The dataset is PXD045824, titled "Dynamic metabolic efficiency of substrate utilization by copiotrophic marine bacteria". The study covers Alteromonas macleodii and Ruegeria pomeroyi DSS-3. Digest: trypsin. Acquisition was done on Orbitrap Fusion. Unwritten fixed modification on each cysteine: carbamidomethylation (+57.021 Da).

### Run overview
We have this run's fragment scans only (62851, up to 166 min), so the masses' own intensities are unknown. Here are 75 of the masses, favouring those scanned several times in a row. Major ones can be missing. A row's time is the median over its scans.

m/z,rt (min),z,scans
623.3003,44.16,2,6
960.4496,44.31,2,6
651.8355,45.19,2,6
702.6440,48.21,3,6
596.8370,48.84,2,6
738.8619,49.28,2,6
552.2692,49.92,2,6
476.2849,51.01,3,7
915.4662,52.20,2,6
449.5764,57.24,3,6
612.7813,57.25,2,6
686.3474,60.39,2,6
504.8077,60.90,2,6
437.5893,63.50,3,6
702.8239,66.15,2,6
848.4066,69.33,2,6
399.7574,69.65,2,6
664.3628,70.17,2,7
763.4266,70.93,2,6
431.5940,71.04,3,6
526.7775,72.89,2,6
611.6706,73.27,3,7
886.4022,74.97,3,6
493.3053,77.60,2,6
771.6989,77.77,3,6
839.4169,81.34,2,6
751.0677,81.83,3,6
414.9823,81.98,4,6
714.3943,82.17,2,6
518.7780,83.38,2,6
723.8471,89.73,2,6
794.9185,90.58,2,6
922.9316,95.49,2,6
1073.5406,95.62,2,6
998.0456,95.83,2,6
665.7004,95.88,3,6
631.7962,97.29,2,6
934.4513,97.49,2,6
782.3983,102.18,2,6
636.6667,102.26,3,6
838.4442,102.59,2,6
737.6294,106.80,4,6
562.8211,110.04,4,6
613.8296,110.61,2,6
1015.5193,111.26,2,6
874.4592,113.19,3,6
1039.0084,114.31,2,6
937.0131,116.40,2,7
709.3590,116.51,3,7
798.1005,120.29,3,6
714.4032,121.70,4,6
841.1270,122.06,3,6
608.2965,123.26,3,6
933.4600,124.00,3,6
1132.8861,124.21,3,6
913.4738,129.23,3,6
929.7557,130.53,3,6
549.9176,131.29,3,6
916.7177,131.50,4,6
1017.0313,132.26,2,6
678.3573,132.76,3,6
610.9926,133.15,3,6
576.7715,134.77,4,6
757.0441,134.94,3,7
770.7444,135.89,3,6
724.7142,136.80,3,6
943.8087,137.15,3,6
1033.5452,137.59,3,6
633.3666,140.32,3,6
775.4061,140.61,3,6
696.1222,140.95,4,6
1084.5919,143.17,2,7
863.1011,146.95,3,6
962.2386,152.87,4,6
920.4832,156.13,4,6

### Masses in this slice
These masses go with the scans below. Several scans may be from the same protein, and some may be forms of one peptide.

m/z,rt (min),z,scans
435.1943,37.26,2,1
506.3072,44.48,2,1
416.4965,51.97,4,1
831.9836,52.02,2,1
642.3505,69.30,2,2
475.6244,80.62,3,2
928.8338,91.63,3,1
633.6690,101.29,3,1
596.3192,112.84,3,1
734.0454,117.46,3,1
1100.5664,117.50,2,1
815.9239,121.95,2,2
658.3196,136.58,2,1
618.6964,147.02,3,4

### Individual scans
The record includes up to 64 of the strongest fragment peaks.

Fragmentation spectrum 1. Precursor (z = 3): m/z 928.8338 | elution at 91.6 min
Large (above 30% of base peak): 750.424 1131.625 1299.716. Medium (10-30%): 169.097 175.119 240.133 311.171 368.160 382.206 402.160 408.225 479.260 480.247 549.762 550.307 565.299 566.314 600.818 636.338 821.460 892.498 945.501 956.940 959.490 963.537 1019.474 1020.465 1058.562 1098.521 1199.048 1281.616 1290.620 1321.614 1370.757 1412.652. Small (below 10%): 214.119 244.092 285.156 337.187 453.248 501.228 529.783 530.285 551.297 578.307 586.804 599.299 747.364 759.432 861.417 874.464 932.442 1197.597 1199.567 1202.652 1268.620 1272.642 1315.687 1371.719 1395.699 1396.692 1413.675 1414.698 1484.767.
Proposed peptide: unassigned
Some peaks fit a peptide that may have been co-isolated: AASRPVNDSAEVAQVGTISANGESEIGR (3+), giving y1 175.119, y7 747.364, y9 932.442, y10 1019.474, b11 1098.521, b13 1268.620

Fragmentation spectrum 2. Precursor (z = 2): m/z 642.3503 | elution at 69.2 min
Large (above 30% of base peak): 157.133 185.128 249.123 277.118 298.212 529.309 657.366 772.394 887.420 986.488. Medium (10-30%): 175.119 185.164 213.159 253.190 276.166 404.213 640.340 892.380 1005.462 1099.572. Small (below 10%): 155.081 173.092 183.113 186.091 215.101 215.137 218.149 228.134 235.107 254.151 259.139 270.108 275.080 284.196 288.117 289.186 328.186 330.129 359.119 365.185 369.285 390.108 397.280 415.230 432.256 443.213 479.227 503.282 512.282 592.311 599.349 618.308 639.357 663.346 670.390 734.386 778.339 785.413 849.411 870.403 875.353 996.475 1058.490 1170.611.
Proposed peptide: LALVDDQPGVTR - confident, 99%
From: GTPase Der (der, Q5LR04)
Fragment assignments:
- y8, 887.420
- b2, 185.128
- y5, 529.309
- y9, 986.488
- y6, 657.366
- b3, 298.212
- y7, 772.394
- a2, 157.133
- internal LV-CO, 185.164
- y10, 1099.572
- y6-NH3, 640.340
- internal LV, 213.159
- y1, 175.119
- y2, 276.166
- y11, 1170.611
- y5-NH3, 512.282
- a4, 369.285
- internal LVD, 328.186
- y6-H2O, 639.357
- internal PG, 155.081
- internal ALV, 284.196
- y4, 432.256
- internal DDQ, 359.119
- internal VD, 215.101
- internal VDD, 330.129
- y4-NH3, 415.230
- b4, 397.280
- internal PGV, 254.151
- internal LVDD, 443.213
- y2-NH3, 259.139
Likely interfering peptide: FELNCDVDAAK (2+), giving y2 218.149, b2 277.118, y3 289.186, y4 404.213, y5 503.282, y6 618.308, y7 778.339, y8 892.380, y9 1005.462

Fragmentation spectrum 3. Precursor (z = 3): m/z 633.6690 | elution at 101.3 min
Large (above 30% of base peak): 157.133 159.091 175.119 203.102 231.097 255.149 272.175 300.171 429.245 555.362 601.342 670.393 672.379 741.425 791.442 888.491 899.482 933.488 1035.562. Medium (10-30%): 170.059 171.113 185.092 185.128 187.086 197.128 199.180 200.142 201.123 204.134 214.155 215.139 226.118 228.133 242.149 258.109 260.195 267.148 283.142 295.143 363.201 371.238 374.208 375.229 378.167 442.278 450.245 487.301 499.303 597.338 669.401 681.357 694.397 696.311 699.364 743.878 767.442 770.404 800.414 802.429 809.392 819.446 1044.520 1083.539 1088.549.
Proposed peptide: WLIGMLEQHPPPAPQGK - probable, 90%
From: GTPase Der (der, Q5LR04)
Fragment assignments:
- a2, 272.175
- y8, 791.442
- immonium W, 159.091
- y4, 429.245
- b2, 300.171
- y2, 204.134
- internal PQG, 283.142
- y6, 597.338
- y15++, 800.414
- y14++, 743.878
- internal PPPA, 363.201

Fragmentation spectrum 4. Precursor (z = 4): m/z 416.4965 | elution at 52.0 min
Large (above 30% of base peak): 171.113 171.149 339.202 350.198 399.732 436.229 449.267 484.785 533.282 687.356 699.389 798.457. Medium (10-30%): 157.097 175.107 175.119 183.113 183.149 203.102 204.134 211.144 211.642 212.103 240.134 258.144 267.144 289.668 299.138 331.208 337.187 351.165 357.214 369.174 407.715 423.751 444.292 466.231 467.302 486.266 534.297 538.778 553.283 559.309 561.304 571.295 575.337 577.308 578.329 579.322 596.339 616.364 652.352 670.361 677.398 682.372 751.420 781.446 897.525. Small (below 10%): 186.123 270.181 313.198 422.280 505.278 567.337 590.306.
Proposed peptide: EKPLQVAVVGRPNAGK - confident, 99%
From: GTPase Der (der, Q5LR04)
Fragment assignments:
- y8++, 399.732
- y8, 798.457
- y7, 699.389
- y9++, 449.267
- b6-H2O++, 339.202
- internal VA, 171.113
- y10++, 484.785
- y7++, 350.198
- internal PL-CO, 183.149
- y2, 204.134
- b2-H2O, 240.134
- b5-H2O, 578.329
- b5, 596.339
- internal PN, 212.103
- y5, 486.266
- internal PL, 211.144
- b3-H2O, 337.187
- y9, 897.525
- b5-H2O++, 289.668
- b6-H2O, 677.398
- b2, 258.144
- internal VG, 157.097
- internal VAV, 270.181
- y2-H2O, 186.123
- internal VGR, 313.198
Likely interfering peptide: TTIKDPGPGGFR (3+), giving y1 175.119, b2 203.102, y4 436.229, y5 533.282, b5 559.309, y6 590.306, y7 687.356

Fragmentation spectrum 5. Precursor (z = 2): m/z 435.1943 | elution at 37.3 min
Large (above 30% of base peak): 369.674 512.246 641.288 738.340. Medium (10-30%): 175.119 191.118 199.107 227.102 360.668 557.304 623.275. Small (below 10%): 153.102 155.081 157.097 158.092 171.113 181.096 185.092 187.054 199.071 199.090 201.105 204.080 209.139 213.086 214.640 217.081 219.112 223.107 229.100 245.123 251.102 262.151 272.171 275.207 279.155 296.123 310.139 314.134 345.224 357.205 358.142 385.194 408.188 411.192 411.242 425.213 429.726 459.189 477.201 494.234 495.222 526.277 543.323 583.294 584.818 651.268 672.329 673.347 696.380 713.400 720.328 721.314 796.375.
Proposed peptide: MPESYSR - confident, 99%
From: GTPase Der (der, Q5LR04)
Fragment assignments:
- y6, 738.340
- y5, 641.288
- y4, 512.246
- y6++, 369.674
- internal PE-CO, 199.107
- y1, 175.119
- internal PE, 227.102
- y5-H2O, 623.275
- y6-H2O++, 360.668
- y3, 425.213
- internal PES, 314.134
- y2-NH3, 245.123
- y2, 262.151
- y1-NH3, 158.092
- a2, 201.105
- y6-NH3, 721.314
- y6-H2O, 720.328
- b3, 358.142
- internal SY-CO, 223.107
- y4-NH3, 495.222
- b2, 229.100
- internal ES-H2O, 199.071
- y3-NH3, 408.188
- y4-H2O, 494.234
- internal SY, 251.102
- internal PES-H2O, 296.123
- internal ES, 217.081

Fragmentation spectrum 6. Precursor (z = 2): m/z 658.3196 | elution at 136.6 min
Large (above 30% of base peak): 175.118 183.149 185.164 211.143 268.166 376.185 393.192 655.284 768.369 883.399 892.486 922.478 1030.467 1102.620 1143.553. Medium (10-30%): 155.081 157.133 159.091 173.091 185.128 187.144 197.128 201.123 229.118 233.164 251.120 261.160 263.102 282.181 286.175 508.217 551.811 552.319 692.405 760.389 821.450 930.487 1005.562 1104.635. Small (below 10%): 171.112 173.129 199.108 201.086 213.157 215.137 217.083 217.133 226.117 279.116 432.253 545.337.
Proposed peptide: ATLFDLFDMSR - confident, 99%
From: Acetyltransferase, GNAT family (SPOA0139, Q5LL88)
Fragment assignments:
- y8, 1030.467
- y7, 883.399
- y6, 768.369
- y5, 655.284
- b3-H2O, 268.166
- y3, 393.192
- y9, 1143.553
- y1, 175.118
- internal LFD, 376.185
- b2, 173.091
- internal FD, 263.102
- b2-H2O, 155.081
- internal DL-CO, 201.123
- internal LF, 261.160
- internal TL-CO, 187.144
- y4, 508.217
- internal LF-CO, 233.164
- internal TL-H2O, 197.128
- b3, 286.175
- internal DL, 229.118
- internal TL, 215.137

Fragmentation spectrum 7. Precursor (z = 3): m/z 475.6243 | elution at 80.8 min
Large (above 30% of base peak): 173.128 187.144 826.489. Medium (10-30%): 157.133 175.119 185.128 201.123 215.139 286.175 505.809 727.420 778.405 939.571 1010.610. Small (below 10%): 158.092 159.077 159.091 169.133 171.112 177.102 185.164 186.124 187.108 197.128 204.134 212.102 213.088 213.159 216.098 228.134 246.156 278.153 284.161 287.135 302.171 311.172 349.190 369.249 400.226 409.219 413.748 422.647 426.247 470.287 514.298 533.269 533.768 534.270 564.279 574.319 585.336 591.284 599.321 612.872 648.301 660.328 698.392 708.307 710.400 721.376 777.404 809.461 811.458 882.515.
Proposed peptide: SLTLAIVGRPNVGK - confident, 99%
From: GTPase Der (der, Q5LR04)
Fragment assignments:
- a2, 173.128
- internal LT-CO, 187.144
- y8, 826.489
- internal LT, 215.139
- y7, 727.420
- b2, 201.123
- internal LA-CO, 157.133
- y10, 1010.610
- y3-NH3, 286.175
- internal LA, 185.128
- y10++, 505.809
- y9, 939.571
- internal IV-CO, 185.164
- y2, 204.134
- y8++, 413.748
- y9++, 470.287
- internal LT-H2O, 197.128
- y12++, 612.872
- b3-H2O, 284.161
- y2-H2O, 186.124
- y5, 514.298
- y8-NH3, 809.461
- b3, 302.171
- internal PN, 212.102
- internal PNV, 311.172
- y2-NH3, 187.108
- y7-NH3, 710.400
- internal IV, 213.159

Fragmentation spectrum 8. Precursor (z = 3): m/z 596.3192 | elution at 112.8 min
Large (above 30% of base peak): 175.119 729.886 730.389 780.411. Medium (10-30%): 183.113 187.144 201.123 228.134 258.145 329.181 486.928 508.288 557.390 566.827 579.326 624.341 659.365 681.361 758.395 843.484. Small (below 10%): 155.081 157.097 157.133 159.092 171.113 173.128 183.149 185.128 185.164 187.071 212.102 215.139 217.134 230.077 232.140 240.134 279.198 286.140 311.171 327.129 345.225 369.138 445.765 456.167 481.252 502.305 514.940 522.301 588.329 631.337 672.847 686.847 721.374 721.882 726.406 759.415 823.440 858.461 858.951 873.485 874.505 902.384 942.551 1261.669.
Proposed peptide: AGVTPNDEIFADILRR - confident, 99%
From: GTPase Der (der, Q5LR04)
Fragment assignments:
- y12++ M+1, 730.389
- y12++, 729.886
- y1, 175.119
- y13++, 780.411
- y9++, 566.827
- y11++, 681.361
- b3, 228.134
- internal VT, 201.123
- y4, 557.390
- b4, 329.181
- y10++, 624.341
- internal VT-H2O, 183.113
- internal GVT, 258.145
- internal PND, 327.129
- b4-H2O, 311.171
- internal PN, 212.102
- y8++, 502.305
- y7-NH3, 873.485
- y15++, 858.461
- y4++, 279.198
- internal AD, 187.071
- y12-NH3++, 721.374
- y7++, 445.765
- y11-NH3++, 672.847
- internal GVT-H2O, 240.134
- internal VT-CO, 173.128
- internal ND, 230.077
- internal GV, 157.097

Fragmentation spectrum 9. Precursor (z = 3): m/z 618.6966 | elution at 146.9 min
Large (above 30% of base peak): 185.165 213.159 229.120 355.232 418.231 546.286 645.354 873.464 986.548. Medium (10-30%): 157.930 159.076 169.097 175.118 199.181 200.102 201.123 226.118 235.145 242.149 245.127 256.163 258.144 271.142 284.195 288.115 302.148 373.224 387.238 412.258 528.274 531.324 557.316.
Proposed peptide: IVAALGPFVLDLVQAAEK - probable, 90%
From: Acyl-CoA thioesterase, putative (SPO0435, Q5LWA7)
Fragment assignments:
- a2, 185.165
- y6, 645.354
- y8, 873.464
- y4, 418.231
- y9, 986.548
- b4, 355.232
- b2, 213.159
- y5, 546.286
- internal VAA, 242.149
- y2-H2O, 258.144
- internal QAA, 271.142
- internal PF, 245.127
- internal GPF, 302.148
- y5-H2O, 528.274
- internal AAL, 256.163
- b3, 284.195
- internal QA, 200.102

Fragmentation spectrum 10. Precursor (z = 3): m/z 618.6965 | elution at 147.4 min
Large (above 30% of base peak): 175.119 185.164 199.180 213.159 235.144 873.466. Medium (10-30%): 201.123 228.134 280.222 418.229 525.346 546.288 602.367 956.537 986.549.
Same precursor as scan 9. Shared peaks include that scan's b2, y4, y5, y8 and y9.
Proposed peptide: IVAALGPFVLDLVQAAEK - probable, 90%
From: Acyl-CoA thioesterase, putative (SPO0435, Q5LWA7)
Fragment assignments:
- y8, 873.466
- a2, 185.164
- b2, 213.159
- y4, 418.229
- y9, 986.549
- y5, 546.288
- internal VQ, 228.134

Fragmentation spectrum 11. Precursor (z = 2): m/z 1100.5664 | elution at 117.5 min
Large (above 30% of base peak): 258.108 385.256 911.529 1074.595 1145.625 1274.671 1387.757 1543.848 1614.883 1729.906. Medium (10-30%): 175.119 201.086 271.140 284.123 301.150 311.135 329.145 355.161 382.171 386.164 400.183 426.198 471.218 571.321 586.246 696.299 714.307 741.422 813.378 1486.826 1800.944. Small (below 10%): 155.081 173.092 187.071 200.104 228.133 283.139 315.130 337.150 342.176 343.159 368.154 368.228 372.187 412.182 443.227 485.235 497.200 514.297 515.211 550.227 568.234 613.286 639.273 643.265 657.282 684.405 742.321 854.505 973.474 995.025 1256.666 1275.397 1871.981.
Proposed peptide: AEGAAADAGVIEAYGLGLGEPIR - confident, 99%
From: GTPase Der (der, Q5LR04)
Fragment assignments:
- y13, 1387.757
- y15, 1543.848
- y12, 1274.671
- y11, 1145.625
- y17, 1729.906
- y9, 911.529
- y16, 1614.883
- b3, 258.108
- y3, 385.256
- y10, 1074.595
- y7, 741.422
- y18, 1800.944
- b4, 329.145
- b5, 400.183
- y5, 571.321
- y14, 1486.826
- b5-H2O, 382.171
- b4-H2O, 311.135
- y1, 175.119
- b7, 586.246
- b2, 201.086
- b9, 714.307
- b10, 813.378
- internal GEP, 284.123
- b6, 471.218
- a4, 301.150
- internal GAAA, 271.140
- b9-H2O, 696.299
- b7-H2O, 568.234
- y19, 1871.981
- a5, 372.187
- b8-H2O, 639.273
- internal GAA, 200.104
- y12-H2O, 1256.666
- b8, 657.282
- y8, 854.505
- y3-NH3, 368.228
- internal ADAG, 315.130
- y6, 684.405
- a6, 443.227
- internal AGV, 228.133
- internal DAGV, 343.159
- a2, 173.092
- y4, 514.297
- internal EG, 187.071

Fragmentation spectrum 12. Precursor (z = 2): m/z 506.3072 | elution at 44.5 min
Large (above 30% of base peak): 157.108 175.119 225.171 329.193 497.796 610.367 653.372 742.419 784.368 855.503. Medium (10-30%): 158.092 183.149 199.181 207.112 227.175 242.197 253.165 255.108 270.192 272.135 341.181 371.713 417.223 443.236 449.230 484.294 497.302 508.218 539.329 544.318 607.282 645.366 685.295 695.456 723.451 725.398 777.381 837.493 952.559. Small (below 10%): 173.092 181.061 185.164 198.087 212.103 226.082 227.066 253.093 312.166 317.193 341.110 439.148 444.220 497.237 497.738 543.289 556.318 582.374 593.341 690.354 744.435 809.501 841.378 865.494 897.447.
Proposed peptide: RIPTAALNR - confident, 99%
From: GTPase Der (der, Q5LR04)
Fragment assignments:
- y7, 742.419
- y1, 175.119
- p-NH3++, 497.796
- y8, 855.503
- b6, 610.367
- y1-H2O, 157.108
- a2, 242.197
- b8, 837.493
- b2, 270.192
- b5, 539.329
- y1-NH3, 158.092
- y2-NH3, 272.135
- b7, 723.451
- y7++, 371.713
- a7, 695.456
- b2-NH3, 253.165
- y5, 544.318
- y6, 645.366
- p-H2O++, 497.302
- y7-NH3, 725.398
- internal PTAA, 341.181
- internal TA, 173.092
- a6, 582.374
- b6-NH3, 593.341
- a8, 809.501
Likely interfering peptide: QDDPLNPGR (2+), giving y3 329.193, y4 443.236, y5 556.318, y6 653.372

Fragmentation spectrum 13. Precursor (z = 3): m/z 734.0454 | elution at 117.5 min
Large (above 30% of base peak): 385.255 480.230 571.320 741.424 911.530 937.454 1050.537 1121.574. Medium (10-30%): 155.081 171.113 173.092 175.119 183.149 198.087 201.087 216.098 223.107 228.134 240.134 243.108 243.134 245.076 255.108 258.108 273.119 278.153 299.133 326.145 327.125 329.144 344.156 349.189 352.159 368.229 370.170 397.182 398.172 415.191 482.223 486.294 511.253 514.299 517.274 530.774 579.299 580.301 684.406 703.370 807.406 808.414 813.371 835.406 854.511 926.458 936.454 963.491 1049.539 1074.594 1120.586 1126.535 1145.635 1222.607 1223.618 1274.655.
The same neutral mass as scan 11, at another charge and at about the same time. The peaks in common include that scan's y4, y5, y6, y7, y8, y9, y10 and y11.
Proposed peptide: AEGAAADAGVIEAYGLGLGEPIR - confident, 99%
From: GTPase Der (der, Q5LR04)
Fragment assignments:
- y7, 741.424
- y5, 571.320
- y9, 911.530
- y3, 385.255
- y1, 175.119
- a2, 173.092
- y6, 684.406
- y10, 1074.594
- b10, 813.371
- b2, 201.087
- b3, 258.108
- y4, 514.299
- internal IE, 243.134
- y3-NH3, 368.229
- y8, 854.511
- b4, 329.144
- y11, 1145.635
- b13, 1126.535
- b11, 926.458
- internal AGV, 228.134
- internal GL, 171.113

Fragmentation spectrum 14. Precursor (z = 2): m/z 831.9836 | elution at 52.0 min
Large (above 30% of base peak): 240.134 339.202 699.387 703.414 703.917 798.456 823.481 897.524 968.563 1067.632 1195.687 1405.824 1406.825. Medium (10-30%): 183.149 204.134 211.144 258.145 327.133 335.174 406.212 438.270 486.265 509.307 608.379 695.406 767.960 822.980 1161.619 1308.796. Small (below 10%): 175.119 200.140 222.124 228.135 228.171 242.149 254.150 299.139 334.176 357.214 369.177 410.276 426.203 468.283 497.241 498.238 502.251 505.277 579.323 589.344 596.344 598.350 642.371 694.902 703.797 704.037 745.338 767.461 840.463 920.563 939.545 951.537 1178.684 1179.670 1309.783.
Same neutral mass as scan 4, at another charge and at about the same time. Shared peaks include that scan's b2, b5, y2, y5, y7, y8 and y9.
Proposed peptide: EKPLQVAVVGRPNAGK - confident, 99%
From: GTPase Der (der, Q5LR04)
Fragment assignments:
- y10, 968.563
- internal PLQ, 339.202
- y14++ M+1, 703.917
- y14++, 703.414
- y11, 1067.632
- y8, 798.456
- y7, 699.387
- y9, 897.524
- y14 M+1, 1406.825
- b2-H2O, 240.134
- y14, 1405.824
- y12, 1195.687
- p-NH3++, 823.481
- internal PL-CO, 183.149
- internal PLQV, 438.270
- y5, 486.265
- internal PLQVA, 509.307
- internal PL, 211.144
- y2, 204.134
- y15++ M+1, 767.960
- b2, 258.145
- p-H2O++, 822.980
- internal PLQVAV, 608.379
- b6, 695.406
- y6, 642.371
- y12++, 598.350
- y15++, 767.461
- b4, 468.283
- b13++, 694.902
- internal LQ, 242.149
- y10-NH3, 951.537
- internal QV, 228.135
- internal QV-CO, 200.140
- b5, 596.344

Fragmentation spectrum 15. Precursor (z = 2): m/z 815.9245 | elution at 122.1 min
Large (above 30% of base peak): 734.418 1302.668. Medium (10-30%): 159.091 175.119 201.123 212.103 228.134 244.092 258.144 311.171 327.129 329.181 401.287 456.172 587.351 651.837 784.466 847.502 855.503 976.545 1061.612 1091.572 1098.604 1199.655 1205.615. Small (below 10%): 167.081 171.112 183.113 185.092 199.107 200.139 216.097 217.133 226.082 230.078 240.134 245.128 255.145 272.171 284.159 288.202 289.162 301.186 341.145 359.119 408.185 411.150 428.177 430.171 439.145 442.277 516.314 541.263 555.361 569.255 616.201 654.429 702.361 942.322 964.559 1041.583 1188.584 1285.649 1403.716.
Relative to scan 8, this peptide measures about 156.10 Da lighter. Recurring here: that scan's b3, b4 and y1. Moved by the same mass, divided by the ion's charge: scan 8's y4 to 401.287 (y3 here), y12++ to 651.837 (y11++ here), y13++ to 702.361 (y12++ here).
Proposed peptide: AGVTPNDEIFADILR - confident, 99%
From: GTPase Der (der, Q5LR04)
Fragment assignments:
- y11, 1302.668
- y6, 734.418
- y11++, 651.837
- b4, 329.181
- y7, 847.502
- b3, 228.134
- y3, 401.287
- y10, 1205.615
- y9, 1091.572
- y8, 976.545
- internal VT, 201.123
- internal PND, 327.129
- y5, 587.351
- internal PNDE, 456.172
- internal PN, 212.103
- y1, 175.119
- internal GVT, 258.144
- b4-H2O, 311.171
- y12++, 702.361
- internal VT-H2O, 183.113
- y4, 516.314
- y12, 1403.716
- internal PNDEI, 569.255
- internal TPND, 428.177
- y2, 288.202
- internal GVT-H2O, 240.134
- a4, 301.186
- y11-NH3, 1285.649
- internal TP-CO, 171.112
- internal TP, 199.107
- a3, 200.139
- internal NDE, 359.119
- internal ND, 230.078
- y10-NH3, 1188.584

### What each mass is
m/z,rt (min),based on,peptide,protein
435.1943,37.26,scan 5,MPESYSR,der
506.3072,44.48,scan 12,RIPTAALNR,der
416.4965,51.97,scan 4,EKPLQVAVVGRPNAGK,der
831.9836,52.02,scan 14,EKPLQVAVVGRPNAGK,der
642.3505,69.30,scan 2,LALVDDQPGVTR,der
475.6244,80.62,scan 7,SLTLAIVGRPNVGK,der
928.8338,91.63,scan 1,unknown,-
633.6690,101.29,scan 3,WLIGMLEQHPPPAPQGK,der
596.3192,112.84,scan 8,AGVTPNDEIFADILRR,der
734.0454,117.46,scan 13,AEGAAADAGVIEAYGLGLGEPIR,der
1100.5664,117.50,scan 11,AEGAAADAGVIEAYGLGLGEPIR,der
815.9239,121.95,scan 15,AGVTPNDEIFADILR,der
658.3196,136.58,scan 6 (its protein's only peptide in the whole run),ATLFDLFDMSR,"Acetyltransferase, GNAT family (Q5LL88) (rests on one peptide)"
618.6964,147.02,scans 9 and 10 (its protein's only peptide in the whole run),IVAALGPFVLDLVQAAEK,"Acyl-CoA thioesterase, putative (Q5LWA7) (rests on one peptide)"

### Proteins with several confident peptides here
- Scans 2, 3, 4, 5, 7, 8, 11, 12, 13, 14 and 15: 9 peptides of GTPase Der (der, Q5LR04). These scans cover residues 2-15, 27-38, 94-109, 121-143, 200-215, 380-405 and 432-438 of its 487 residues.